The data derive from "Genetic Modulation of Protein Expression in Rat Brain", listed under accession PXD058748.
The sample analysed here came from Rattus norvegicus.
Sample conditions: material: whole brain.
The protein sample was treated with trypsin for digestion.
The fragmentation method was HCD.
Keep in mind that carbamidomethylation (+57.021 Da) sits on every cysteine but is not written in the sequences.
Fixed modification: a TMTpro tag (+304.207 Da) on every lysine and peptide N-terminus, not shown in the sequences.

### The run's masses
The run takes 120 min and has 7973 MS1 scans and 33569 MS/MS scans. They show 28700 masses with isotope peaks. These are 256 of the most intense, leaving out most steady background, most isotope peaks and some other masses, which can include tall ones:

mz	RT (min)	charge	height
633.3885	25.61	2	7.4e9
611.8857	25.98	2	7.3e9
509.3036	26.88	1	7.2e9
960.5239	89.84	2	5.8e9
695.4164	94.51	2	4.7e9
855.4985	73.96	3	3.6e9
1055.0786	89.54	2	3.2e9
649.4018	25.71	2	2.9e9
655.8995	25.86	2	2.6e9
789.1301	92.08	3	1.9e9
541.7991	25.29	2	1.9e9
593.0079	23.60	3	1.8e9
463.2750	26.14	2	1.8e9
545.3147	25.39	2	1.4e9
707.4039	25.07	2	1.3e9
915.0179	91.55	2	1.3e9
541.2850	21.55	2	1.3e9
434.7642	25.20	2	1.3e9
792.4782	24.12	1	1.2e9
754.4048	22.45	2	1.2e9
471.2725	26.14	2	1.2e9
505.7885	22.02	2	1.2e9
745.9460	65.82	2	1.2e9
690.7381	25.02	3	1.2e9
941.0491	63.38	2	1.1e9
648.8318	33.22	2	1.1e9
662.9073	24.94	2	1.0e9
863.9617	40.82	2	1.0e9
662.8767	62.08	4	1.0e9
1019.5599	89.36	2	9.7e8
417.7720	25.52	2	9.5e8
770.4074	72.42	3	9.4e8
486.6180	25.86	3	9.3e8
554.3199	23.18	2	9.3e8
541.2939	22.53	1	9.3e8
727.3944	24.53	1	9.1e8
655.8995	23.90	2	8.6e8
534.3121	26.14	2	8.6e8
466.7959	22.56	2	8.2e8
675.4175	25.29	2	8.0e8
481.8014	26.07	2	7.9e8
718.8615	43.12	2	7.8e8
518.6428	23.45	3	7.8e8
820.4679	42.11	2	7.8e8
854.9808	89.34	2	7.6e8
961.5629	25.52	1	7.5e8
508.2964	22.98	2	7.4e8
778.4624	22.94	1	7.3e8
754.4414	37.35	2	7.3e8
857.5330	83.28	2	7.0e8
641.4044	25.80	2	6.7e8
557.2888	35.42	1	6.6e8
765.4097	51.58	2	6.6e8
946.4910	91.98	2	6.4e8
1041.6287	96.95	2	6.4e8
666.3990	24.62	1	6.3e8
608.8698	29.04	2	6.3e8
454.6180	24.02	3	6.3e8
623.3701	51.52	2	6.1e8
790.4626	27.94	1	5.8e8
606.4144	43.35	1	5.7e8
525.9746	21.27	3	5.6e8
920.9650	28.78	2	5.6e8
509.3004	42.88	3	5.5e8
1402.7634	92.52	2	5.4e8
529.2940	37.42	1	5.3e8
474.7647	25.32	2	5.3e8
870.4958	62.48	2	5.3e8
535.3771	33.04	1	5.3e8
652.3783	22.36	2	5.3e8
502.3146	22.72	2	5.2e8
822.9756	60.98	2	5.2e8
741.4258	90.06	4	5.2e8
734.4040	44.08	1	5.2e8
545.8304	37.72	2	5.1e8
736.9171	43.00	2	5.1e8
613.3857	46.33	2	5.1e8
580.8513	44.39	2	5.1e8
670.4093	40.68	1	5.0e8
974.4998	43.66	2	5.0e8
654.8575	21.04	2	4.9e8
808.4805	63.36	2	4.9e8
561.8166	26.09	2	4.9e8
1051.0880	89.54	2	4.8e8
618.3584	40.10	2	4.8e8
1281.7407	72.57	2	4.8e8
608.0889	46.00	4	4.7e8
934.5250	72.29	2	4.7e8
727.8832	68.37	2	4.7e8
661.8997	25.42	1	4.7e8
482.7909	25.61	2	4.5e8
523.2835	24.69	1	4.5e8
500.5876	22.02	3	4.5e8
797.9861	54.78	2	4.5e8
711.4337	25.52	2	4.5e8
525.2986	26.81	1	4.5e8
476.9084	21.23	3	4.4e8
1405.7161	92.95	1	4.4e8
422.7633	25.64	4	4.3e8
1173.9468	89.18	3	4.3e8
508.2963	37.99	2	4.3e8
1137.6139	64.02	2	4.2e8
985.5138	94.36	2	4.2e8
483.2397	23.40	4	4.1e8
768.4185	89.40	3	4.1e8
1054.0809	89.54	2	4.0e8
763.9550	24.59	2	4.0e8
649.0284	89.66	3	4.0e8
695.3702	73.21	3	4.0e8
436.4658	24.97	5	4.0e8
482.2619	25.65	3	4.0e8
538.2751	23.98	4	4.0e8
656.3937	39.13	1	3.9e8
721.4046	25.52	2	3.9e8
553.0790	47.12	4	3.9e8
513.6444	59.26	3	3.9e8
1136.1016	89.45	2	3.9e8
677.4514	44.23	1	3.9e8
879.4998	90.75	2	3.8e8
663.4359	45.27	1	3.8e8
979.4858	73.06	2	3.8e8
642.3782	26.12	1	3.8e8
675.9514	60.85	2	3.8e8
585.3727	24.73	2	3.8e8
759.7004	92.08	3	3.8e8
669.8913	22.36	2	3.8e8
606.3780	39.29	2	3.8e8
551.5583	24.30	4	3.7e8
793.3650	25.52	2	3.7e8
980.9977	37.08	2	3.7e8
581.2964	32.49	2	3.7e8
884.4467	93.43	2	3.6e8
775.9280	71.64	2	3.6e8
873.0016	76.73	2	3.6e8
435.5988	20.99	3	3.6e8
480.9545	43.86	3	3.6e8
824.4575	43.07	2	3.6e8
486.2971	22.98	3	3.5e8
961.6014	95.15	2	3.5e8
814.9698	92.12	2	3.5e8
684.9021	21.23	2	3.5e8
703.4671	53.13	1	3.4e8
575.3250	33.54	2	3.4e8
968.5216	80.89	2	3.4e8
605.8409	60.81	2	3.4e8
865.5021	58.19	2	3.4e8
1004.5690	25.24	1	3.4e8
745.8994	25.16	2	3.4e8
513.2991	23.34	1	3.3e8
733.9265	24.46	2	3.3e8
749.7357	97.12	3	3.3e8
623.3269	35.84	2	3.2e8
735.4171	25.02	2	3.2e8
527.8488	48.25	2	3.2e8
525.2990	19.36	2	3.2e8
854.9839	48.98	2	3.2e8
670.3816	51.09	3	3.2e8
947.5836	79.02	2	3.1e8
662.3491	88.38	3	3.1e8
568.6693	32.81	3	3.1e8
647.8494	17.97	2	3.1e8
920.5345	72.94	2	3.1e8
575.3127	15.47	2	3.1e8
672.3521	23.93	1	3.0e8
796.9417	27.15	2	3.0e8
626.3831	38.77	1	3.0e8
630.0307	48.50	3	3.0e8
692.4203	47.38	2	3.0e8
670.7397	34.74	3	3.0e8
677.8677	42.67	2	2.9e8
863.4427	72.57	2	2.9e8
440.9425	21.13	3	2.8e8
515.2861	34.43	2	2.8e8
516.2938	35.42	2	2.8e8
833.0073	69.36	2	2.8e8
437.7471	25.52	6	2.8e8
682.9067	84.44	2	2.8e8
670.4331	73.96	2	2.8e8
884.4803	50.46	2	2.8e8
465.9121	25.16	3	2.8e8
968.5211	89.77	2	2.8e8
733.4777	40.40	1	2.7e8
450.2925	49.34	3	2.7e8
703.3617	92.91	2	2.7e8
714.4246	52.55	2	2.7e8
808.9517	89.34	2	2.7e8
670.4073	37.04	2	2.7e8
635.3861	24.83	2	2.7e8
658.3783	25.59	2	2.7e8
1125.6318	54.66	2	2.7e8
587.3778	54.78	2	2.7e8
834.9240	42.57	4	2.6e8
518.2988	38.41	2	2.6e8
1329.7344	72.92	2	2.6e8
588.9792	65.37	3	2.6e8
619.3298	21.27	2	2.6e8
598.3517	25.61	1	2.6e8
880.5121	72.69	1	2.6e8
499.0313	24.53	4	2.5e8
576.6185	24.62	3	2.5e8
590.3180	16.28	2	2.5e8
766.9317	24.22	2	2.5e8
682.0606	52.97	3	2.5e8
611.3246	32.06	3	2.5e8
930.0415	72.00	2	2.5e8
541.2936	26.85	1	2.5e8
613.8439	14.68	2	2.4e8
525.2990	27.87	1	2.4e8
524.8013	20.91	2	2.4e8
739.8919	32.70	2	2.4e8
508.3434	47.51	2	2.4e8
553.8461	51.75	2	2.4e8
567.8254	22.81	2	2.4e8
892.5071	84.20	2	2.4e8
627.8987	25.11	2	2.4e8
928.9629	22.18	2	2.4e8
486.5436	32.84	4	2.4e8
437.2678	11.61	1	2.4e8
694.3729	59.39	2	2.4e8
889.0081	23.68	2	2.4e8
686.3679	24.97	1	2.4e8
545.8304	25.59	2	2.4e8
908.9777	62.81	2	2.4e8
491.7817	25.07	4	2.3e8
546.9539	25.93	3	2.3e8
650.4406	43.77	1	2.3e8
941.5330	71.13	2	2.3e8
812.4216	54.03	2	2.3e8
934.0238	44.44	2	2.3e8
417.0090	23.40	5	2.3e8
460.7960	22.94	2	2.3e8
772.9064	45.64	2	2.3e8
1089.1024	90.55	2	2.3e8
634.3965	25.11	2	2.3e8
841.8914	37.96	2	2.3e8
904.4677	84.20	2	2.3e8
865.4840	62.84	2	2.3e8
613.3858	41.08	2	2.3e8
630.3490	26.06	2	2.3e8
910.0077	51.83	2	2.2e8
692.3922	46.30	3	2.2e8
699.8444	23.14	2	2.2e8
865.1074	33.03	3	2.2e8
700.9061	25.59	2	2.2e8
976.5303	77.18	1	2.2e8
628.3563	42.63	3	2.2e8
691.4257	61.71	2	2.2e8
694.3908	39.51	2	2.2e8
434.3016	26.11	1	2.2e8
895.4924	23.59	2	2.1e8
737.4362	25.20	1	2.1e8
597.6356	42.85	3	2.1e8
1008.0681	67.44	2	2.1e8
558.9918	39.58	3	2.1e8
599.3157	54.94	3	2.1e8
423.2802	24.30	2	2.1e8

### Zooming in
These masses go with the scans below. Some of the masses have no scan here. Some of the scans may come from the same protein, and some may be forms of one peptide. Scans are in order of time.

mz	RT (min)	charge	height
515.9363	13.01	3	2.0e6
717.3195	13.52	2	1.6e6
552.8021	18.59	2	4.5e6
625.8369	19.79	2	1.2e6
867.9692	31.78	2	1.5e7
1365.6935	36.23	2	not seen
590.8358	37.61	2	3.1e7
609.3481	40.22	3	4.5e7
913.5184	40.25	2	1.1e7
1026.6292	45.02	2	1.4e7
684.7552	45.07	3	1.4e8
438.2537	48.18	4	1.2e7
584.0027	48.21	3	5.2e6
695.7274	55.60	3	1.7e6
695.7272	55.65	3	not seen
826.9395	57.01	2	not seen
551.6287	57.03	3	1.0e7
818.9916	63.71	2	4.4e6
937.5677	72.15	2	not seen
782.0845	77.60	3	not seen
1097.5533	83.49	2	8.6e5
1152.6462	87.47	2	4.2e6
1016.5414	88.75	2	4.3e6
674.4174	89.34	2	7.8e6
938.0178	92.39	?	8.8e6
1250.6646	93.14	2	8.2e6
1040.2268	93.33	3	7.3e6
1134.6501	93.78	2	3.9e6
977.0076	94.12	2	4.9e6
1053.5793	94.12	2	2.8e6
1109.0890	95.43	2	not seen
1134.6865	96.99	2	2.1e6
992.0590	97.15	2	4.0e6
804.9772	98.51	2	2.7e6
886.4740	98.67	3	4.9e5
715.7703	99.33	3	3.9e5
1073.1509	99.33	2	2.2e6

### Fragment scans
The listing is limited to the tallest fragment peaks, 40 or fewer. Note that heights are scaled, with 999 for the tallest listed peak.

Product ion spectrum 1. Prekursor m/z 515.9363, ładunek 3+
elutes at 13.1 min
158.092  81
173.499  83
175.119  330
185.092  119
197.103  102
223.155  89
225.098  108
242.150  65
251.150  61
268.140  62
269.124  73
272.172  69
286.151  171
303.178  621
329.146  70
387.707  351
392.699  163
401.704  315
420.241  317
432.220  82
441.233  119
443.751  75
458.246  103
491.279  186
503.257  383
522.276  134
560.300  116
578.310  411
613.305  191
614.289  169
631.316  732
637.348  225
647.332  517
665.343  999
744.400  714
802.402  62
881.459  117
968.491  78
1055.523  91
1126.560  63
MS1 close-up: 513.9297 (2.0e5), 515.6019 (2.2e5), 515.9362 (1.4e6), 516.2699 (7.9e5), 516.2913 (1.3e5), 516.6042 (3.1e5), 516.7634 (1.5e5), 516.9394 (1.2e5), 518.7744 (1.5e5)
Sequence: DASSHLQAEQR, 99%
Source protein: Similar to SUN2 (Predicted), isoform CRA_a (Sun2, A6HST7)
Fragment matches: 158.092 (y1-NH3), 175.119 (y1), 197.103 (internal SH-CO), 223.155 (internal HL-CO), 225.098 (internal SH), 242.150 (internal LQ), 251.150 (internal HL), 286.151 (y2-NH3), 303.178 (y2), 329.146 (internal QAE), 392.699 (b5-H2O++), 401.704 (b5++), 420.241 (b1), 432.220 (y3), 441.233 (y7++), 458.246 (b6++), 491.279 (b2), 503.257 (y4), 522.276 (b7++), 560.300 (b3-H2O), 578.310 (b3), 613.305 (y5-H2O), 614.289 (y5-NH3), 631.316 (y5), 637.348 (a4), 647.332 (b4-H2O), 665.343 (b4), 744.400 (y6), 802.402 (b5), 881.459 (y7), 968.491 (y8), 1055.523 (y9), 1126.560 (y10)

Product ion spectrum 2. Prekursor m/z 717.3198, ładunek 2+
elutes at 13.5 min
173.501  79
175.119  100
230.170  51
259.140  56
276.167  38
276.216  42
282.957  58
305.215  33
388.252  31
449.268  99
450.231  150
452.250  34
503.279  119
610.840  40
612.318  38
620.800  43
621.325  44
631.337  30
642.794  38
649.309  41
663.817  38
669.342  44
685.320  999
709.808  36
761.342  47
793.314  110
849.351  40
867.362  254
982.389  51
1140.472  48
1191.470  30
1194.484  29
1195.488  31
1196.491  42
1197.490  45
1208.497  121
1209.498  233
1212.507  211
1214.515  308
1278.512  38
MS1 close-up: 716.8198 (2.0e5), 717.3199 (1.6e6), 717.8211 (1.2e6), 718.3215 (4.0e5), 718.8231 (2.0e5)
Sequence: M[+15.9949]DQCESSTR, 99%
Source protein: Amyloid beta precursor like protein 1 (Aplp1, A6J9X4)
Fragment matches: 175.119 (y1), 259.140 (y2-NH3), 276.167 (y2), 305.215 (whole tag), 450.231 (y4), 452.250 (b1), 503.279 (b2-CH4SO), 631.337 (b3-CH4SO), 685.320 (prec-CH4SO++), 849.351 (y7-H2O), 867.362 (y7), 982.389 (y8), 1140.472 (b7-H2O)

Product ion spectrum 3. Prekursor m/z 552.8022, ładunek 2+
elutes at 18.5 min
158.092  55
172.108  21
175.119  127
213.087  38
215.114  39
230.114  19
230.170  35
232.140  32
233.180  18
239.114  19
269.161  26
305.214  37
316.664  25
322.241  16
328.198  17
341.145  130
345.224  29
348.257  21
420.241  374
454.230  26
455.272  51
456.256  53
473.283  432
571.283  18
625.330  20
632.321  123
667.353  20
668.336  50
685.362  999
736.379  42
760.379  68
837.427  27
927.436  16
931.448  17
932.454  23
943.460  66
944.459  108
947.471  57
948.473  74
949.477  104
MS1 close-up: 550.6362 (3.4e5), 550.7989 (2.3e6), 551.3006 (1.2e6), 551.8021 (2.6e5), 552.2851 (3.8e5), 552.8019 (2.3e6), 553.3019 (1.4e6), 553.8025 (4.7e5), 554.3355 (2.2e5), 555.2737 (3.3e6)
Sequence: DPDQLGR, 95%
Source protein: Dual specificity protein phosphatase 15 (Dusp15, B4F7B7)
Fragment matches: 158.092 (y1-NH3), 175.119 (y1), 213.087 (internal PD), 215.114 (y2-NH3), 232.140 (y2), 305.214 (whole tag), 328.198 (y3-NH3), 341.145 (internal PDQ), 345.224 (y3), 420.241 (b1), 454.230 (internal PDQL), 455.272 (y4-H2O), 456.256 (y4-NH3), 473.283 (y4), 571.283 (y5-NH3), 632.321 (b3), 667.353 (y6-H2O), 668.336 (y6-NH3), 685.362 (y6), 760.379 (b4)

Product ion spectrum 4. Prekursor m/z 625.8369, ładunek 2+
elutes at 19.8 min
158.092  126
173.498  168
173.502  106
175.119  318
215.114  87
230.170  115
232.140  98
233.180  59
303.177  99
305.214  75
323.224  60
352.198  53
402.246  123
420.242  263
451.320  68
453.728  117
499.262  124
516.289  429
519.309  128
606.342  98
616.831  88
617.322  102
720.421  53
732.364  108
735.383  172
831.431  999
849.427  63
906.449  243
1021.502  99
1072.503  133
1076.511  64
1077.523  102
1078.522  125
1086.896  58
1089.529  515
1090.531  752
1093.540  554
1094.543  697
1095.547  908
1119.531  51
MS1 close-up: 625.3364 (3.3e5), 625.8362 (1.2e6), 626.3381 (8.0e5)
Sequence: DVSENGIGR, 99%
Source protein: Ankyrin 3 (Ank3, A0ABK0M8U1)
Fragment matches: 158.092 (y1-NH3), 175.119 (y1), 215.114 (y2-NH3), 232.140 (y2), 305.214 (whole tag), 402.246 (y4), 420.242 (b1), 499.262 (y5-NH3), 516.289 (y5), 519.309 (b2), 606.342 (b3), 616.831 (prec-H2O++), 617.322 (prec-NH3++), 732.364 (y7), 735.383 (b4), 831.431 (y8), 849.427 (b5), 906.449 (b6)

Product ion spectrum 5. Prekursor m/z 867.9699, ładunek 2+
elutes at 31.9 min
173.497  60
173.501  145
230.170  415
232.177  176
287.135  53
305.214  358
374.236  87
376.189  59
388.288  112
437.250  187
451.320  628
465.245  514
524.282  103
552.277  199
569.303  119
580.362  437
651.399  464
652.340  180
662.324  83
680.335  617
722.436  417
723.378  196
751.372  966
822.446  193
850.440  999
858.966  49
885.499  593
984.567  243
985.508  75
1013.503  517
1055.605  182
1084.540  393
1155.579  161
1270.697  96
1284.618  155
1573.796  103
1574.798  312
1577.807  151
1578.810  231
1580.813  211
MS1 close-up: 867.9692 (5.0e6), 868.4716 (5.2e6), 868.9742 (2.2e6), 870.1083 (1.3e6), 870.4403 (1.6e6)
Sequence: CSQAVYAAEK, 99%
Source protein: Cysteine and glycine-rich protein 1 (Csrp1, P47875)
Fragment matches: 287.135 (internal SQA), 305.214 (whole tag), 437.250 (a1), 451.320 (y1), 465.245 (b1), 524.282 (a2), 552.277 (b2), 580.362 (y2), 651.399 (y3), 652.340 (a3), 662.324 (b3-H2O), 680.335 (b3), 722.436 (y4), 723.378 (a4), 751.372 (b4), 822.446 (a5), 850.440 (b5), 858.966 (prec-H2O++), 885.499 (y5), 984.567 (y6), 985.508 (a6), 1013.503 (b6), 1055.605 (y7), 1084.540 (b7), 1155.579 (b8), 1270.697 (y9), 1284.618 (b9)

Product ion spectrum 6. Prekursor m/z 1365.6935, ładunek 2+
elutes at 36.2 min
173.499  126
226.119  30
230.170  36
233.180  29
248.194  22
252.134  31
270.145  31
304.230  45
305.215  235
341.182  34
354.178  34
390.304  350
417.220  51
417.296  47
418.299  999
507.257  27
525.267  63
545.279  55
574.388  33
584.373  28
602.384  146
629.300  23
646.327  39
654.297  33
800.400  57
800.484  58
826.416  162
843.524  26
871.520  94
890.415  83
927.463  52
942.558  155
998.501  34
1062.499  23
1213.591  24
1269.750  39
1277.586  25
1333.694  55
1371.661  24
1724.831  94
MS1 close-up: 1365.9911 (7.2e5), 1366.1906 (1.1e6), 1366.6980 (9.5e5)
Sequence: LPSPTAAPQQSASQATPM[+15.9949]TQGQGR, 90%
Source protein: Synapsin-1 (Syn1, P09951)
Fragment matches: 226.119 (internal PQ), 252.134 (internal PTA-H2O), 270.145 (internal PTA), 305.215 (whole tag), 341.182 (internal PTAA), 354.178 (internal PQQ), 390.304 (a1), 417.220 (y4), 418.299 (b1), 525.267 (internal PSPTAA), 545.279 (y5), 574.388 (a3), 584.373 (b3-H2O), 602.384 (b3), 629.300 (y6-NH3), 646.327 (y6), 800.484 (b5), 826.416 (y8-CH4SO), 843.524 (a6), 871.520 (b6), 890.415 (y8), 927.463 (y9-CH4SO), 942.558 (b7), 998.501 (y10-CH4SO), 1062.499 (y10), 1213.591 (y12-CH4SO), 1277.586 (y12), 1333.694 (prec-CH4SO++), 1371.661 (y14-CH4SO), 1724.831 (y17-CH4SO)

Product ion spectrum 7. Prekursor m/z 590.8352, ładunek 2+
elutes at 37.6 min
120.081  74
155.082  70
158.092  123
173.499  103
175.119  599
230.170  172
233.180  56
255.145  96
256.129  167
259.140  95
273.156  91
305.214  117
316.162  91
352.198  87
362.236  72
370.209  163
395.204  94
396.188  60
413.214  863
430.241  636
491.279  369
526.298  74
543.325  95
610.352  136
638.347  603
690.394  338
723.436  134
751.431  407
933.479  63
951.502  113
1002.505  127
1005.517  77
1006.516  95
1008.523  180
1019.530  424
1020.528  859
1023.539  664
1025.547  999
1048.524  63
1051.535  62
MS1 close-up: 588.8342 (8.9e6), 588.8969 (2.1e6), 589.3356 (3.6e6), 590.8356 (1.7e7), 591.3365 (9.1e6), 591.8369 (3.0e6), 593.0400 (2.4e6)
Sequence: GEFLPGTR, 99%
Source protein: NOVA alternative splicing regulator 2 (Nova2, F1M4H5)
Fragment matches: 120.081 (imm(F)), 155.082 (internal PG), 158.092 (y1-NH3), 175.119 (y1), 256.129 (internal PGT), 259.140 (y2-NH3), 305.214 (whole tag), 316.162 (y3-NH3), 362.236 (b1), 413.214 (y4-NH3), 430.241 (y4), 491.279 (b2), 526.298 (y5-NH3), 543.325 (y5), 610.352 (a3), 638.347 (b3), 690.394 (y6), 723.436 (a4), 751.431 (b4)

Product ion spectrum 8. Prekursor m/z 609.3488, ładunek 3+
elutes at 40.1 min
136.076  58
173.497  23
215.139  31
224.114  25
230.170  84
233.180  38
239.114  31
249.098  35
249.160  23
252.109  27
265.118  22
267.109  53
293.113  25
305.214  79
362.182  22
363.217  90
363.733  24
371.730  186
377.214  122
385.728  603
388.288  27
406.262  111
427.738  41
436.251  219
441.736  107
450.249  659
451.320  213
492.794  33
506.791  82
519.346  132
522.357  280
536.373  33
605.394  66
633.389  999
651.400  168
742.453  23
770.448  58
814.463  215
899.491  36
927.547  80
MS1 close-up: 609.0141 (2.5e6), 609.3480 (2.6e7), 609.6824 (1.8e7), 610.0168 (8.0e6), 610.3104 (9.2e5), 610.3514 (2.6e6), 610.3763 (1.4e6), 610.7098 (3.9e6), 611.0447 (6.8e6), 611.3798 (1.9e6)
Sequence: TLNHEIYEAK, 99%
Source protein: Amine oxidase [flavin-containing] B (Maob, P19643)
Fragment matches: 136.076 (imm(Y)), 224.114 (internal NH-CO), 239.114 (internal HE-CO), 249.098 (internal HE-H2O), 252.109 (internal NH), 265.118 (internal YE-CO), 267.109 (internal HE), 293.113 (internal YE), 305.214 (whole tag), 377.214 (b4-NH3++), 385.728 (b4++), 406.262 (b1), 441.736 (b5-NH3++), 450.249 (b5++), 451.320 (y1), 506.791 (b6++), 519.346 (b2), 522.357 (y2), 605.394 (a3), 633.389 (b3), 651.400 (y3), 742.453 (a4), 770.448 (b4), 814.463 (y4), 899.491 (b5), 927.547 (y5)

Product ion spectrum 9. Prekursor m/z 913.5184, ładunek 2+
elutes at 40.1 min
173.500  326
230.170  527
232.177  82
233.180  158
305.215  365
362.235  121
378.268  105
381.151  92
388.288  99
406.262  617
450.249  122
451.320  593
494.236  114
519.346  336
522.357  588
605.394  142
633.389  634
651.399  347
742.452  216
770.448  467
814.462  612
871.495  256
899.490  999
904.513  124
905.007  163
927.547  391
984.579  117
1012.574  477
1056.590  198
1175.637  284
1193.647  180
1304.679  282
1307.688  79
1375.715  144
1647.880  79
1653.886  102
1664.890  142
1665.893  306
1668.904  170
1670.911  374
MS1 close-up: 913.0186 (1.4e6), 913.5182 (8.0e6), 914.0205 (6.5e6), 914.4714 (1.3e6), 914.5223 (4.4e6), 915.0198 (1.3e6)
The same neutral mass as scan 8, at another charge and at about the same time. The peaks in common include that scan's b4, b5, b5++, y1, y2, y3, y4 and y5.
Sequence: TLNHEIYEAK, 99%
Source protein: Amine oxidase [flavin-containing] B (Maob, P19643)
Fragment matches: 305.215 (whole tag), 378.268 (a1), 381.151 (internal NHE), 406.262 (b1), 450.249 (b5++), 451.320 (y1), 494.236 (internal LNHE), 519.346 (b2), 522.357 (y2), 605.394 (a3), 633.389 (b3), 651.399 (y3), 742.452 (a4), 770.448 (b4), 814.462 (y4), 871.495 (a5), 899.490 (b5), 904.513 (prec-H2O++), 905.007 (prec-NH3++), 927.547 (y5), 984.579 (a6), 1012.574 (b6), 1056.590 (y6), 1175.637 (b7), 1193.647 (y7), 1304.679 (b8), 1307.688 (y8), 1375.715 (b9)

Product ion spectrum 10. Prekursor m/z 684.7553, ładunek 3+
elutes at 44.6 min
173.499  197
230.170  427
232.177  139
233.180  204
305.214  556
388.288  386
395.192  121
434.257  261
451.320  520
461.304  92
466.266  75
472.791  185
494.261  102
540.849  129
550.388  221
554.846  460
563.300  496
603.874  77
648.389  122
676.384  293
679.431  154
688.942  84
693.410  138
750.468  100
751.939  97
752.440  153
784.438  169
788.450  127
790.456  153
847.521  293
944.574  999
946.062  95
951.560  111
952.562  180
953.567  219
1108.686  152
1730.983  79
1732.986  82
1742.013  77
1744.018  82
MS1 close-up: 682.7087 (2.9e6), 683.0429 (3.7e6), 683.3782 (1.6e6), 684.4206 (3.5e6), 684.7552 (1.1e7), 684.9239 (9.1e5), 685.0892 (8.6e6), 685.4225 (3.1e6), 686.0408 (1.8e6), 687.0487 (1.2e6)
Sequence: EEIKPPAEVK, 99%
Source protein: Neurofilament heavy polypeptide (Nefh, P16884)
Fragment matches: 305.214 (whole tag), 395.192 (internal PPAE), 434.257 (b1), 451.320 (y1), 472.791 (y6++), 494.261 (internal PPAEV), 550.388 (y2), 554.846 (b4++), 563.300 (b2), 648.389 (a3), 676.384 (b3), 679.431 (y3), 688.942 (y7++), 750.468 (y4), 751.939 (b8++), 752.440 (b8++ M+1), 847.521 (y5), 944.574 (y6), 1108.686 (b4)

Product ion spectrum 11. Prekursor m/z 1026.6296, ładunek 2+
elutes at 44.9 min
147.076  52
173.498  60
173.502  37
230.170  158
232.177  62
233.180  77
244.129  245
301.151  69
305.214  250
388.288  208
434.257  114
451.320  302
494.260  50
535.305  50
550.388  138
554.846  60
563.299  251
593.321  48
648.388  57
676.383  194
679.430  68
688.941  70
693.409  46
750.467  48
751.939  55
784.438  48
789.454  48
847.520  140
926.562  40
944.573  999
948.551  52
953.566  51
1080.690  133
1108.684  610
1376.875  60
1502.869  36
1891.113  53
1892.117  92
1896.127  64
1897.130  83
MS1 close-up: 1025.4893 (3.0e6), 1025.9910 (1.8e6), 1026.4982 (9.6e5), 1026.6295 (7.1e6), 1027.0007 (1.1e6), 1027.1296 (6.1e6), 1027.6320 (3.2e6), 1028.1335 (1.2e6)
The same neutral mass as scan 10, in a different charge state and at about the same time. Shared peaks include that scan's b8++, y1, y2, y3, y4, y5, y6 and y7++.
Sequence: EEIKPPAEVK, 99%
Source protein: Neurofilament heavy polypeptide (Nefh, P16884)
Fragment matches: 305.214 (whole tag), 434.257 (b1), 451.320 (y1), 494.260 (internal PPAEV), 535.305 (a2), 550.388 (y2), 563.299 (b2), 648.388 (a3), 676.383 (b3), 679.430 (y3), 688.941 (y7++), 750.467 (y4), 751.939 (b8++), 847.520 (y5), 926.562 (y6-H2O), 944.573 (y6), 1080.690 (a4), 1108.684 (b4), 1376.875 (y7), 1502.869 (b8)

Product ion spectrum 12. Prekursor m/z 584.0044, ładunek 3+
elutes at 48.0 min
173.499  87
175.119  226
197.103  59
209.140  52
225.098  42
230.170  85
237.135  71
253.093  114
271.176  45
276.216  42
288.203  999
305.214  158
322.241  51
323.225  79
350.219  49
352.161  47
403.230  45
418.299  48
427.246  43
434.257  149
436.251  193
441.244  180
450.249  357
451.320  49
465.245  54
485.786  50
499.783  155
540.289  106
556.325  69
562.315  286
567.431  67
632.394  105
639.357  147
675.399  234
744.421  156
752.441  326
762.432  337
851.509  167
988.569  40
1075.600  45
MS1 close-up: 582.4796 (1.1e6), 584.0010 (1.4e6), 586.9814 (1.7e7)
Sequence: EQLSHVLVHDIR, 99%
Source protein: Ankyrin 3 (Ank3, A0ABK0M8U1)
Fragment matches: 175.119 (y1), 197.103 (internal SH-CO), 209.140 (internal HV-CO), 225.098 (internal SH), 237.135 (internal HV), 253.093 (internal HD), 271.176 (y2-NH3), 288.203 (y2), 305.214 (whole tag), 350.219 (internal HVL), 352.161 (internal VHD), 403.230 (y3), 434.257 (b1), 441.244 (b5-H2O++), 450.249 (b5++), 465.245 (internal LVHD), 485.786 (y8-H2O++), 499.783 (b6++), 540.289 (y4), 556.325 (b7++), 562.315 (b2), 639.357 (y5), 675.399 (b3), 744.421 (b4-H2O), 752.441 (y6), 762.432 (b4), 851.509 (y7), 988.569 (y8), 1075.600 (y9)

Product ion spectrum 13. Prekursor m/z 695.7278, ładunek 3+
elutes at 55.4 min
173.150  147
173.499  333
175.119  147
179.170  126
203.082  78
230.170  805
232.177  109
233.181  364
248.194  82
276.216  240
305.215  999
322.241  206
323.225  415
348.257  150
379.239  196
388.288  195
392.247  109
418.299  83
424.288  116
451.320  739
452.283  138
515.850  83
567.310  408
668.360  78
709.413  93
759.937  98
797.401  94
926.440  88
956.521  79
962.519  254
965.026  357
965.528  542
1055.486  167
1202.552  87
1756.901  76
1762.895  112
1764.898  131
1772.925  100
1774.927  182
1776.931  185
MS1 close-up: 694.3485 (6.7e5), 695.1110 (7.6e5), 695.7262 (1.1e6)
Sequence: FDTEEEFKK, 99%
Source protein: Arginine--tRNA ligase, cytoplasmic (Rars1, P40329)
Fragment matches: 305.215 (whole tag), 424.288 (a1), 451.320 (y1), 452.283 (b1), 515.850 (y3++), 567.310 (b2), 668.360 (b3), 709.413 (y6++), 759.937 (y7++), 797.401 (b4), 926.440 (b5), 1055.486 (b6), 1202.552 (b7)

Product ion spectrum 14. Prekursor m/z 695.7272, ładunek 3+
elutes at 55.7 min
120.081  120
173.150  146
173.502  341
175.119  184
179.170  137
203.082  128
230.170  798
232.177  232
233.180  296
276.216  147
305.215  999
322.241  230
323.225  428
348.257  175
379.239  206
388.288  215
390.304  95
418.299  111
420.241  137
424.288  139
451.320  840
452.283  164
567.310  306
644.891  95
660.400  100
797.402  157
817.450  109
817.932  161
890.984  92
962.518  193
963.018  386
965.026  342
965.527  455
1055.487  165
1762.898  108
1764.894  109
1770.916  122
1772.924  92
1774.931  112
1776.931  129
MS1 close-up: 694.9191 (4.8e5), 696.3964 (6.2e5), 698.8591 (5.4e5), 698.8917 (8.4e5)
The same precursor as scan 13 and at about the same time. Recurring here: that scan's b1, b2, b4, b6 and y1.
Sequence: FDTEEEFKK, 99%
Source protein: Arginine--tRNA ligase, cytoplasmic (Rars1, P40329)
Fragment matches: 120.081 (imm(F)), 305.215 (whole tag), 424.288 (a1), 451.320 (y1), 452.283 (b1), 567.310 (b2), 644.891 (y5++), 797.402 (b4), 817.450 (y8++), 817.932 (b8++), 1055.487 (b6)

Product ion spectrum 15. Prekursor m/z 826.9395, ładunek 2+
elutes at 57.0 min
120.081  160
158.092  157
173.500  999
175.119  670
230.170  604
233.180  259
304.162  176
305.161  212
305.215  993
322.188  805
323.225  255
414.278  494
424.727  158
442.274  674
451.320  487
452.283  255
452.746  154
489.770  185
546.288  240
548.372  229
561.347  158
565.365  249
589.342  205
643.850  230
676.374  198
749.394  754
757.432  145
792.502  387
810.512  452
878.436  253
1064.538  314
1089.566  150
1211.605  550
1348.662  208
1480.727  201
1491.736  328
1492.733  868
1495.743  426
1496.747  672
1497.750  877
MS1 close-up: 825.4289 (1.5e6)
Sequence: HFSVEGQLEFR, 99%
Source protein: Heat shock protein HSP 90-alpha (Hsp90aa1, P82995) (or a close relative)
Fragment matches: 120.081 (imm(F)), 158.092 (y1-NH3), 175.119 (y1), 305.161 (y2-NH3), 305.215 (whole tag), 322.188 (y2), 414.278 (a1), 442.274 (b1), 452.746 (b5++), 561.347 (a2), 589.342 (b2), 676.374 (b3), 749.394 (y6), 757.432 (b4-H2O), 878.436 (y7), 1064.538 (y9), 1089.566 (b7), 1211.605 (y10)

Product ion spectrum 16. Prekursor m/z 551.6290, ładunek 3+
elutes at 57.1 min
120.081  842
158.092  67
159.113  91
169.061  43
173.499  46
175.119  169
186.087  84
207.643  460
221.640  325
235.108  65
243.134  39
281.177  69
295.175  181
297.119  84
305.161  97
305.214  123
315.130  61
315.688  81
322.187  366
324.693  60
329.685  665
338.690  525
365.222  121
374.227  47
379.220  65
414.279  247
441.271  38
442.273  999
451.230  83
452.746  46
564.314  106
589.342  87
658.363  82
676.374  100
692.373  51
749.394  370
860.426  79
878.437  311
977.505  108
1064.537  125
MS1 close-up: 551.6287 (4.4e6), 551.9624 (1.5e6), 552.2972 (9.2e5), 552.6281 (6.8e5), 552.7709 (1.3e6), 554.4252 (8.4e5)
The same neutral mass as scan 15, in a different charge state and at about the same time. The peaks in common include that scan's b2, b3, b5++, y1, y2, y6, y7 and y9.
Sequence: HFSVEGQLEFR, 99%
Source protein: Heat shock protein HSP 90-alpha (Hsp90aa1, P82995) (or a close relative)
Fragment matches: 120.081 (imm(F)), 158.092 (y1-NH3), 175.119 (y1), 186.087 (internal GQ), 221.640 (b1++), 235.108 (internal FS), 243.134 (internal LE), 295.175 (b2++), 297.119 (internal EGQ-H2O), 305.161 (y2-NH3), 305.214 (whole tag), 315.130 (internal EGQ), 322.187 (y2), 329.685 (b3-H2O++), 338.690 (b3++), 379.220 (b4-H2O++), 414.279 (a1), 442.273 (b1), 451.230 (y3), 452.746 (b5++), 564.314 (y4), 589.342 (b2), 658.363 (b3-H2O), 676.374 (b3), 692.373 (y5), 749.394 (y6), 860.426 (y7-H2O), 878.437 (y7), 977.505 (y8), 1064.537 (y9)

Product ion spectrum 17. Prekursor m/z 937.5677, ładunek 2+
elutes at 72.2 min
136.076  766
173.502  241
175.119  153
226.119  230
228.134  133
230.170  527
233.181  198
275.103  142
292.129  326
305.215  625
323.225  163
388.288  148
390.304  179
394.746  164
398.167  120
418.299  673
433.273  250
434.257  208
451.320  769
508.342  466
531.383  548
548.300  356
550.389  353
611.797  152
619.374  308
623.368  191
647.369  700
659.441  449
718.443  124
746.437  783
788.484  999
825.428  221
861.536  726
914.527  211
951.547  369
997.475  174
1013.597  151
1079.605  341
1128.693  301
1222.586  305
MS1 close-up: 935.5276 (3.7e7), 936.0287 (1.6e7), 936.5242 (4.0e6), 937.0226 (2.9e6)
Sequence: ENVVPAVPVDVK, 99%
Source protein: Phosphatidylinositol-3,5-bisphosphate 3-phosphatase MTMR3 (Mtmr3, Q5PQT2)
Fragment matches: 305.215 (whole tag), 434.257 (b1), 451.320 (y1), 548.300 (b2), 550.389 (y2), 619.374 (a3), 647.369 (b3), 718.443 (a4), 746.437 (b4), 861.536 (y5), 914.527 (b6), 1013.597 (b7), 1128.693 (y8)

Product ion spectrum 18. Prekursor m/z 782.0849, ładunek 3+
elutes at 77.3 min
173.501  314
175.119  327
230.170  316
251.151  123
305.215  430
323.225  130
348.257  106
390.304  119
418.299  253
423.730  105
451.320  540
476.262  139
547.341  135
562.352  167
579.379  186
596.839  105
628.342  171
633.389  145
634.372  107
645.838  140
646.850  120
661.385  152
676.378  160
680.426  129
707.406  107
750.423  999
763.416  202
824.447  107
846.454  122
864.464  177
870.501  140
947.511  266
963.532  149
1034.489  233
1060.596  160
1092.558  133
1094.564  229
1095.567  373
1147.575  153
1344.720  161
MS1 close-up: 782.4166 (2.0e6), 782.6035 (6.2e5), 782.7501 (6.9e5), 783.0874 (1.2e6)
Sequence: SELETVQEDLSETQK, 99%
Source protein: Golgin A3 (Golga3, D3ZLD5)
Fragment matches: 305.215 (whole tag), 451.320 (y1), 562.352 (y2-NH3), 579.379 (y2), 634.372 (b3), 680.426 (y3), 763.416 (b4), 846.454 (b5-H2O), 864.464 (b5), 963.532 (b6)
Probably mixed in: LSGAQADLHIGEGDSIPFGR, charge 3, m/z 782.08; its peaks: 175.119 (y1), 476.262 (y4), 633.389 (b4), 676.378 (y6), 947.511 (b7), 1034.489 (y10), 1060.596 (b8), 1147.575 (y11)

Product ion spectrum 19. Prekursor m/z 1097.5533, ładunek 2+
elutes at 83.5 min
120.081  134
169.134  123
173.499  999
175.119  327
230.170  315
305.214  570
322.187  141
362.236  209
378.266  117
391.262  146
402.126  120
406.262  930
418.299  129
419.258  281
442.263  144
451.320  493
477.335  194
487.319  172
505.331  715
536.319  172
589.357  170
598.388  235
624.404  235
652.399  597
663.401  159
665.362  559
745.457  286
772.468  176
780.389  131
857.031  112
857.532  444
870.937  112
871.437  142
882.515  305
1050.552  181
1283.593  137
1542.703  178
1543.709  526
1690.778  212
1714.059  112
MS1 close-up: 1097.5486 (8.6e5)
Sequence: TVFPYTGTNEDELTFR, 99%
Source protein: CD2-associated protein (Cd2ap, F1LRS8)
Fragment matches: 120.081 (imm(F)), 175.119 (y1), 305.214 (whole tag), 322.187 (y2), 378.266 (a1), 406.262 (b1), 477.335 (a2), 487.319 (b2-H2O), 505.331 (b2), 536.319 (y4), 624.404 (a3), 652.399 (b3), 665.362 (y5), 780.389 (y6), 1542.703 (y13)

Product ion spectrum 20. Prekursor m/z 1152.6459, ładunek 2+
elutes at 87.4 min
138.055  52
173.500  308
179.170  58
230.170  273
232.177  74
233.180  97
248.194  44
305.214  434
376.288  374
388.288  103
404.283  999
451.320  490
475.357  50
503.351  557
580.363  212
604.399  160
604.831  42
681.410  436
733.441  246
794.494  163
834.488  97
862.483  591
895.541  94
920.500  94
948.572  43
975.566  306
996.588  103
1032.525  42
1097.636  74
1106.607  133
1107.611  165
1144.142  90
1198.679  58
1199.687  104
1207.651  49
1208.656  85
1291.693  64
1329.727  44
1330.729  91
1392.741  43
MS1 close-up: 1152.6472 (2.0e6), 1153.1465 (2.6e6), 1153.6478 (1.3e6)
Sequence: VVTEEIMTTTTITEK, 99%
Source protein: Ankyrin 3 (Ank3, A0ABK0M8U1)
Fragment matches: 305.214 (whole tag), 376.288 (a1), 404.283 (b1), 451.320 (y1), 475.357 (a2), 503.351 (b2), 580.363 (y2), 604.399 (b3), 681.410 (y3), 733.441 (b4), 794.494 (y4), 834.488 (a5), 862.483 (b5), 895.541 (y5), 975.566 (b6), 996.588 (y6), 1097.636 (y7), 1106.607 (b7), 1107.611 (b7 M+1), 1144.142 (prec-NH3++), 1198.679 (y8), 1207.651 (b8), 1329.727 (y9)

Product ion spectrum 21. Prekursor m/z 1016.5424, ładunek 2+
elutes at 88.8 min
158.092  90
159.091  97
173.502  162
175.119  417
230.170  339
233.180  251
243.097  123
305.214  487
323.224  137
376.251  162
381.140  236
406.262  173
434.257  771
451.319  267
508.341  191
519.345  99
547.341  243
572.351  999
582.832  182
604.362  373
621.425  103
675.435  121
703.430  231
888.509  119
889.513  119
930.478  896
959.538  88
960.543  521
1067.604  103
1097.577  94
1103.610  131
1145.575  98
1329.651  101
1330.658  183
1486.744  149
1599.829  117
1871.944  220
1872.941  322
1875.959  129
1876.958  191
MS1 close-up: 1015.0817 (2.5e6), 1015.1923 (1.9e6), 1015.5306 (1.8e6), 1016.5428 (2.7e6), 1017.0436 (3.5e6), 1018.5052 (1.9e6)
Sequence: ELGVGQVDWGDNLGLR, 99%
Source protein: Tankyrase 1 binding protein 1 (Tnks1bp1, D3ZF26)
Fragment matches: 158.092 (y1-NH3), 159.091 (imm(W)), 175.119 (y1), 305.214 (whole tag), 406.262 (a1), 434.257 (b1), 519.345 (a2), 547.341 (b2), 572.351 (y5), 604.362 (b3), 675.435 (a4), 703.430 (b4), 888.509 (b6), 889.513 (b6 M+1), 930.478 (y8), 1329.651 (y12)

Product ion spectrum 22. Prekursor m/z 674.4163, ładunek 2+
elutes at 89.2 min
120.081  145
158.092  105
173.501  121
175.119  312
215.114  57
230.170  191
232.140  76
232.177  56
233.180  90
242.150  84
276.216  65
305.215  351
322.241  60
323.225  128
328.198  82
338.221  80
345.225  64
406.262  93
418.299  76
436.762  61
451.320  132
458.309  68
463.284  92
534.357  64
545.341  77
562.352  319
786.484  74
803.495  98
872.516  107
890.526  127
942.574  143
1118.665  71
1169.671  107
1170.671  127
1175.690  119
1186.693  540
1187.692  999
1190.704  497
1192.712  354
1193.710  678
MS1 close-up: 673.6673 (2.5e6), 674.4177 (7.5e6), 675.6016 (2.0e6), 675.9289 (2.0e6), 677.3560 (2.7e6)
Sequence: TGVLQSLLGR, 99%
Source protein: Mitochondrial Rho GTPase (Rhot1, A1L1L6)
Fragment matches: 158.092 (y1-NH3), 175.119 (y1), 215.114 (y2-NH3), 232.140 (y2), 305.215 (whole tag), 328.198 (y3-NH3), 345.225 (y3), 406.262 (b1), 458.309 (y4), 463.284 (b2), 534.357 (a3), 545.341 (y5), 562.352 (b3), 786.484 (y7), 803.495 (b5), 872.516 (b6-H2O), 890.526 (b6), 942.574 (y9)

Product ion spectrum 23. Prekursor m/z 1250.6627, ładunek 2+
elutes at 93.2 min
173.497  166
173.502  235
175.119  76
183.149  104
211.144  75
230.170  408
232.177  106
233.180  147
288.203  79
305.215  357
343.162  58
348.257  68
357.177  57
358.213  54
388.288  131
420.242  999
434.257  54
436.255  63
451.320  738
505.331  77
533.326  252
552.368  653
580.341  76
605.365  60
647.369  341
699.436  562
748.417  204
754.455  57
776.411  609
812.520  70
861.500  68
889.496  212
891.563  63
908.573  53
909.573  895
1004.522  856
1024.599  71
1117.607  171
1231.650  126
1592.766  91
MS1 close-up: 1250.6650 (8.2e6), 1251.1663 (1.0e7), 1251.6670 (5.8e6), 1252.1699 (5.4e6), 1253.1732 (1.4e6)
Sequence: DINEIDINMNDPLFTK, 99%
Source protein: Neuroendocrine convertase 2 (Pcsk2, P28841)
Fragment matches: 183.149 (internal PL-CO), 211.144 (internal PL), 305.215 (whole tag), 343.162 (internal DIN), 357.177 (internal INE), 358.213 (internal PLF), 420.242 (b1), 451.320 (y1), 505.331 (a2), 533.326 (b2), 552.368 (y2), 647.369 (b3), 699.436 (y3), 748.417 (a4), 776.411 (b4), 812.520 (y4), 861.500 (a5), 889.496 (b5), 891.563 (y5-H2O), 909.573 (y5), 1004.522 (b6), 1024.599 (y6), 1117.607 (b7), 1231.650 (b8)

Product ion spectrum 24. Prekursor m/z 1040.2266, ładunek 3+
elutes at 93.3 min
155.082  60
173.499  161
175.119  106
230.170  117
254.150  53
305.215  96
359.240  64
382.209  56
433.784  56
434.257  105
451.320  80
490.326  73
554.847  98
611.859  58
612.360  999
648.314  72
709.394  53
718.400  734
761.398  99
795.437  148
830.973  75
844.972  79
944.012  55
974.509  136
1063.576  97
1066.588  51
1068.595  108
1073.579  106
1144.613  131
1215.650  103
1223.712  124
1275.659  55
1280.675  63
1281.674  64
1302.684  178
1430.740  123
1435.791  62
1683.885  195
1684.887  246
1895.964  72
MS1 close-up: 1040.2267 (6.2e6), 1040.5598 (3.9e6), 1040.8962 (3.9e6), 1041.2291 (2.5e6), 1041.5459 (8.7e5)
Sequence: EKLEDPDPGVQSAAVNVICELAR, 99%
Source protein: AP-3 complex subunit delta-1 (Ap3d1, F7F0K5)
Fragment matches: 155.082 (internal PG), 175.119 (y1), 254.150 (internal PGV), 305.215 (whole tag), 359.240 (y3), 382.209 (internal PGVQ), 433.784 (b2++), 434.257 (b1), 490.326 (b3++), 554.847 (b4++), 612.360 (b5++), 648.314 (y5), 709.394 (b7-H2O++), 718.400 (b7++), 761.398 (y6), 795.437 (b9++), 844.972 (b10++), 944.012 (b12-NH3++), 974.509 (y8), 1073.579 (y9), 1144.613 (y10), 1215.650 (y11), 1223.712 (b5), 1302.684 (y12), 1430.740 (y13), 1435.791 (b7), 1683.885 (y16), 1684.887 (y16 M+1), 1895.964 (y18)

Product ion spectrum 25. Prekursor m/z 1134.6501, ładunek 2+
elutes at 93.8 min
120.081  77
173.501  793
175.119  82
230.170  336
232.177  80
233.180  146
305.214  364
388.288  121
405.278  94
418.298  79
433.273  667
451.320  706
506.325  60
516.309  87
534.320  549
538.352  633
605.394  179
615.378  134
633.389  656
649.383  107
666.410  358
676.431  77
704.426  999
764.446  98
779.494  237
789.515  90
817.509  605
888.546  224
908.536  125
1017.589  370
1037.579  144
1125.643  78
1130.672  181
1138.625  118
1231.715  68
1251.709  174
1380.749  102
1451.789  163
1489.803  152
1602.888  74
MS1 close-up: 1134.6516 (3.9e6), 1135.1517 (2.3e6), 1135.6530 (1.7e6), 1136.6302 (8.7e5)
Sequence: QTVAIAELTEELQSK, 99%
Source protein: cGMP-dependent protein kinase 2 (Prkg2, Q64595)
Fragment matches: 305.214 (whole tag), 405.278 (a1), 433.273 (b1), 451.320 (y1), 506.325 (a2), 516.309 (b2-H2O), 534.320 (b2), 538.352 (y2), 605.394 (a3), 615.378 (b3-H2O), 633.389 (b3), 649.383 (y3-NH3), 666.410 (y3), 676.431 (a4), 704.426 (b4), 779.494 (y4), 789.515 (a5), 817.509 (b5), 888.546 (b6), 908.536 (y5), 1017.589 (b7), 1037.579 (y6), 1125.643 (prec-H2O++), 1130.672 (b8), 1138.625 (y7), 1231.715 (b9), 1251.709 (y8), 1380.749 (y9), 1451.789 (y10), 1489.803 (b11), 1602.888 (b12)

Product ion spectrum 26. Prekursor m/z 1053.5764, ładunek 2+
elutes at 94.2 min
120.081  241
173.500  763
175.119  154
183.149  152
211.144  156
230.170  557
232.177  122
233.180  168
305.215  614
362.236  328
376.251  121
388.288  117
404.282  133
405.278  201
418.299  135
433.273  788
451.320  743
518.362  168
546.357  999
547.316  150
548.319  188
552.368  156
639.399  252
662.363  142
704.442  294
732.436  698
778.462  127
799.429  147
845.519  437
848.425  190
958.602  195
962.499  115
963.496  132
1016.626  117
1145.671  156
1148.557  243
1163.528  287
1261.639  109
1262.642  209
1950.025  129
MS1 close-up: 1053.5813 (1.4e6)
Sequence: GALWILGEYCSTK, 99%
Source protein: Coatomer subunit beta (Copb1, P23514)
Fragment matches: 305.215 (whole tag), 362.236 (b1), 405.278 (a2), 433.273 (b2), 451.320 (y1), 518.362 (a3), 546.357 (b3), 552.368 (y2), 639.399 (y3), 704.442 (a4), 732.436 (b4), 799.429 (y4), 845.519 (b5), 958.602 (b6), 962.499 (y5), 963.496 (y5 M+1), 1148.557 (y7), 1261.639 (y8)

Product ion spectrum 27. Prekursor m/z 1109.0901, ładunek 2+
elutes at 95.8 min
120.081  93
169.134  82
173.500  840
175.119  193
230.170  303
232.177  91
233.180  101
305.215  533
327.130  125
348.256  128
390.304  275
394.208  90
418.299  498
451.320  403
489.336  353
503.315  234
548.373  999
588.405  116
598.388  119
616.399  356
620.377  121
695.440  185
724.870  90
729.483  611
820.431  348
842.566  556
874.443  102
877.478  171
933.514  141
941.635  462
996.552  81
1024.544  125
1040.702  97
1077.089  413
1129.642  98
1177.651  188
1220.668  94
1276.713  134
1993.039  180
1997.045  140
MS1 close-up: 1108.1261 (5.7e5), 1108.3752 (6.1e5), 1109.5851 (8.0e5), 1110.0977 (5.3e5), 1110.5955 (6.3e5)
Sequence: LAMQEFM[+15.9949]ILPVGASSFR, 99%
Source protein: Alpha-enolase (Eno1, P04764)
Fragment matches: 120.081 (imm(F)), 175.119 (y1), 305.215 (whole tag), 390.304 (a1), 418.299 (b1), 489.336 (b2), 620.377 (b3), 820.431 (y8), 877.478 (b5), 933.514 (y9), 996.552 (a6), 1024.544 (b6), 1077.089 (prec-CH4SO++), 1129.642 (y11-CH4SO), 1220.668 (b8-CH4SO), 1276.713 (y12-CH4SO)

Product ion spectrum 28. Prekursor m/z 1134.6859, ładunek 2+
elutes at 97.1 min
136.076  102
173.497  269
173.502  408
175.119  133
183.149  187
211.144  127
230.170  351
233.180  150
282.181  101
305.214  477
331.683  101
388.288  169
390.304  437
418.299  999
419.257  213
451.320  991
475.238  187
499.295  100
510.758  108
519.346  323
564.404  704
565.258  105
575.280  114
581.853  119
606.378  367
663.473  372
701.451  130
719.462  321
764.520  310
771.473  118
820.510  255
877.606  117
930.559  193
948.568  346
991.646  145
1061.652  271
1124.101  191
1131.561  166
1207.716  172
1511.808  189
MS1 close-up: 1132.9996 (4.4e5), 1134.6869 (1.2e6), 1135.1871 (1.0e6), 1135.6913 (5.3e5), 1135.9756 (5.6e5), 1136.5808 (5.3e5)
Sequence: ITSLTQLTDNLTVLK, 99%
Source protein: E3 ubiquitin-protein ligase TRIM32 (Trim32, Q66H79)
Fragment matches: 305.214 (whole tag), 390.304 (a1), 418.299 (b1), 451.320 (y1), 519.346 (b2), 564.404 (y2), 606.378 (b3), 663.473 (y3), 701.451 (b4-H2O), 719.462 (b4), 764.520 (y4), 820.510 (b5), 877.606 (y5), 930.559 (b6-H2O), 948.568 (b6), 991.646 (y6), 1061.652 (b7), 1207.716 (y8)

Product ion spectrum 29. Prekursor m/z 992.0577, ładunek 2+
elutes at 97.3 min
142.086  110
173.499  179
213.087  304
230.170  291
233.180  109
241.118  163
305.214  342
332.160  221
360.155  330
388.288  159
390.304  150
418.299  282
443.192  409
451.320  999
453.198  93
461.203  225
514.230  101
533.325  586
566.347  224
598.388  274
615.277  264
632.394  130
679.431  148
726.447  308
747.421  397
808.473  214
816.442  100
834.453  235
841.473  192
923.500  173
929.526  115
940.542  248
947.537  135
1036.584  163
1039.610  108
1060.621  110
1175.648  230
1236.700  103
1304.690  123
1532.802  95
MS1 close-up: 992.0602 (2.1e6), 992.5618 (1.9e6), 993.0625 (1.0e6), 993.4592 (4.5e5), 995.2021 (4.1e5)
Sequence: LDVDSILDELDK, 99%
Source protein: RNA polymerase II-associated protein 3 (Rpap3, Q68FQ7)
Fragment matches: 305.214 (whole tag), 390.304 (a1), 418.299 (b1), 451.320 (y1), 533.325 (b2), 566.347 (y2), 632.394 (b3), 679.431 (y3), 747.421 (b4), 808.473 (y4), 816.442 (b5-H2O), 834.453 (b5), 923.500 (y5), 929.526 (b6-H2O), 947.537 (b6), 1036.584 (y6), 1060.621 (b7), 1175.648 (b8), 1236.700 (y8), 1304.690 (b9), 1532.802 (b11)

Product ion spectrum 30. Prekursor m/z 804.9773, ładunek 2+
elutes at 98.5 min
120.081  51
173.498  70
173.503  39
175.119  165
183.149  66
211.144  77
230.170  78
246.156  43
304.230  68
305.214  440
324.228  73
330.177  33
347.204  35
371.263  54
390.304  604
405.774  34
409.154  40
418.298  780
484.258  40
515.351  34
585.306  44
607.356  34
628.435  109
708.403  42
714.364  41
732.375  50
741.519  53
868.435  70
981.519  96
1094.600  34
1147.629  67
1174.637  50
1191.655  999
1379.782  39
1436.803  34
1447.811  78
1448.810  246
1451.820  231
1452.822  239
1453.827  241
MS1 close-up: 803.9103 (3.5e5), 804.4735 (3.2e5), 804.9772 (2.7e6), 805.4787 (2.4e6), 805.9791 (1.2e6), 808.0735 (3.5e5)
Sequence: IPILCTFLTAR, 99%
Source protein: Neurochondrin (Ncdn, O35095)
Fragment matches: 120.081 (imm(F)), 175.119 (y1), 183.149 (internal PI-CO), 211.144 (internal PI), 246.156 (y2), 305.214 (whole tag), 324.228 (internal PIL), 330.177 (y3-NH3), 347.204 (y3), 390.304 (a1), 409.154 (internal CTF), 418.298 (b1), 484.258 (internal PILC), 515.351 (b2), 585.306 (internal PILCT), 607.356 (y5), 628.435 (b3), 708.403 (y6), 732.375 (internal PILCTF), 741.519 (b4), 868.435 (y7), 981.519 (y8), 1094.600 (y9), 1174.637 (y10-NH3), 1191.655 (y10)

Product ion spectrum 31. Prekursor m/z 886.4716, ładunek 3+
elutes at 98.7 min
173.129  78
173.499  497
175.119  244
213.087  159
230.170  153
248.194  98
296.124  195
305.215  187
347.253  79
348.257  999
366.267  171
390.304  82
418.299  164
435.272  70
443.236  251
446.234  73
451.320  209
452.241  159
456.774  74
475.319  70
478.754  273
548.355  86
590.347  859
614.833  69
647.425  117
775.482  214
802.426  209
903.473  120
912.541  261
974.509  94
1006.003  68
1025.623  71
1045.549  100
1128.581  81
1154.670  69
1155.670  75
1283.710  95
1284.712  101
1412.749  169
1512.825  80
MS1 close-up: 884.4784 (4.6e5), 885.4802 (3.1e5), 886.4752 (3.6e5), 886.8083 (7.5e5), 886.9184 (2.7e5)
Sequence: LGDPDTAATVEEEIHQVLFLR, 99%
Source protein: MPN domain containing (Mpnd, A0A8J8XFB8)
Fragment matches: 175.119 (y1), 213.087 (internal DP), 305.215 (whole tag), 390.304 (a1), 418.299 (b1), 435.272 (y3), 456.774 (y7++), 475.319 (b2), 548.355 (y4), 590.347 (b3), 647.425 (y5), 775.482 (y6), 802.426 (b5), 903.473 (b6), 912.541 (y7), 974.509 (b7), 1006.003 (b16++), 1025.623 (y8), 1045.549 (b8), 1128.581 (b9-H2O), 1154.670 (y9), 1155.670 (y9 M+1), 1283.710 (y10), 1284.712 (y10 M+1), 1412.749 (y11)

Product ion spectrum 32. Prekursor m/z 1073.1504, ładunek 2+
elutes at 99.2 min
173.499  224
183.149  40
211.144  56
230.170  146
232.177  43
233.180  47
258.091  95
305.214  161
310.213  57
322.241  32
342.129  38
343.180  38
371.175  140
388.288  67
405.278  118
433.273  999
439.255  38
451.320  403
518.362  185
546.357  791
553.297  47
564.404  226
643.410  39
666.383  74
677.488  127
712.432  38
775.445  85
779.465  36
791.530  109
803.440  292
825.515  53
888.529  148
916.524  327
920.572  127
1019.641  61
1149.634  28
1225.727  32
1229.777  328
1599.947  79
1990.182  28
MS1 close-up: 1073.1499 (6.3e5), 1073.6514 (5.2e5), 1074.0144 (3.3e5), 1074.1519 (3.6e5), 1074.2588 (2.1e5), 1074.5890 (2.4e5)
Sequence: QLPCIPLVENLLK, 99%
Source protein: Calmodulin-regulated spectrin-associated protein 2 (Camsap2, D4AEC2)
Fragment matches: 183.149 (internal LP-CO), 211.144 (internal LP), 258.091 (internal PC), 305.214 (whole tag), 310.213 (internal PLV), 371.175 (internal LPC), 405.278 (a1), 433.273 (b1), 439.255 (internal PLVE), 451.320 (y1), 518.362 (a2), 546.357 (b2), 553.297 (internal PLVEN), 564.404 (y2), 643.410 (b3), 666.383 (internal PLVENL), 677.488 (y3), 775.445 (a4), 791.530 (y4), 803.440 (b4), 888.529 (a5), 916.524 (b5), 920.572 (y5), 1019.641 (y6), 1225.727 (b8), 1229.777 (y8), 1599.947 (y11)

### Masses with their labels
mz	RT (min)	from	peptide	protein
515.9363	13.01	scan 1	DASSHLQAEQR	Sun2
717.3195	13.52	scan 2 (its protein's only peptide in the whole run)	M[+15.9949]DQCESSTR	Aplp1 (rests on one peptide)
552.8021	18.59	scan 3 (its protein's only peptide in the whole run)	DPDQLGR	Dusp15 (rests on one peptide)
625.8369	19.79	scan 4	DVSENGIGR	Ank3
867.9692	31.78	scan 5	CSQAVYAAEK	Csrp1
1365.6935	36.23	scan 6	LPSPTAAPQQSASQATPM[+15.9949]TQGQGR	Syn1
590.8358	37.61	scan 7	GEFLPGTR	Nova2
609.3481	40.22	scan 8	TLNHEIYEAK	Maob
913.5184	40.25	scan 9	TLNHEIYEAK	Maob
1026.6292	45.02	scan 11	EEIKPPAEVK	Nefh
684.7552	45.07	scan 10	EEIKPPAEVK	Nefh
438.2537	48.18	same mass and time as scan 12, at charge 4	EQLSHVLVHDIR	Ank3
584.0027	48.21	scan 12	EQLSHVLVHDIR	Ank3
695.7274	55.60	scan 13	FDTEEEFKK	Rars1
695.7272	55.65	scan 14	FDTEEEFKK	Rars1
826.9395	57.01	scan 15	HFSVEGQLEFR	Hsp90aa1 (or a close relative)
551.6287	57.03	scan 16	HFSVEGQLEFR	Hsp90aa1 (or a close relative)
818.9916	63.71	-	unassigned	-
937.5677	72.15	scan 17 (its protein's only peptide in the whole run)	ENVVPAVPVDVK	Mtmr3 (rests on one peptide)
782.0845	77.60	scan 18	SELETVQEDLSETQK	Golga3
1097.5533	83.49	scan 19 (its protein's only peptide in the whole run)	TVFPYTGTNEDELTFR	Cd2ap (rests on one peptide)
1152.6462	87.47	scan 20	VVTEEIMTTTTITEK	Ank3
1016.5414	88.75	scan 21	ELGVGQVDWGDNLGLR	Tnks1bp1
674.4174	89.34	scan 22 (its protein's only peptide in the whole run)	TGVLQSLLGR	Rhot1 (rests on one peptide)
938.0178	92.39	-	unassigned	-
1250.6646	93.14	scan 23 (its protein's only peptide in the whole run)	DINEIDINMNDPLFTK	Pcsk2 (rests on one peptide)
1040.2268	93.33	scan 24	EKLEDPDPGVQSAAVNVICELAR	Ap3d1
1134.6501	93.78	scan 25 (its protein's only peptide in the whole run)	QTVAIAELTEELQSK	Prkg2 (rests on one peptide)
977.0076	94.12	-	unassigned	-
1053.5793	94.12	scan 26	GALWILGEYCSTK	Copb1
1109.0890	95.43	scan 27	LAMQEFM[+15.9949]ILPVGASSFR	Eno1
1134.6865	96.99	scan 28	ITSLTQLTDNLTVLK	Trim32
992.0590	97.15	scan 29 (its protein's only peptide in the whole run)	LDVDSILDELDK	Rpap3 (rests on one peptide)
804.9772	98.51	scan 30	IPILCTFLTAR	Ncdn
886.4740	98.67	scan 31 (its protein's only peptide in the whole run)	LGDPDTAATVEEEIHQVLFLR	Mpnd (rests on one peptide)
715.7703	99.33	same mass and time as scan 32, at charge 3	QLPCIPLVENLLK	Camsap2
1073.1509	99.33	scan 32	QLPCIPLVENLLK	Camsap2

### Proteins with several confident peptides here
- Scans 4, 12 and 20: 3 peptides of Ankyrin 3 (Ank3, A0ABK0M8U1). These scans cover residues 800-814, 2475-2483 and 2819-2830 of its 4292 residues.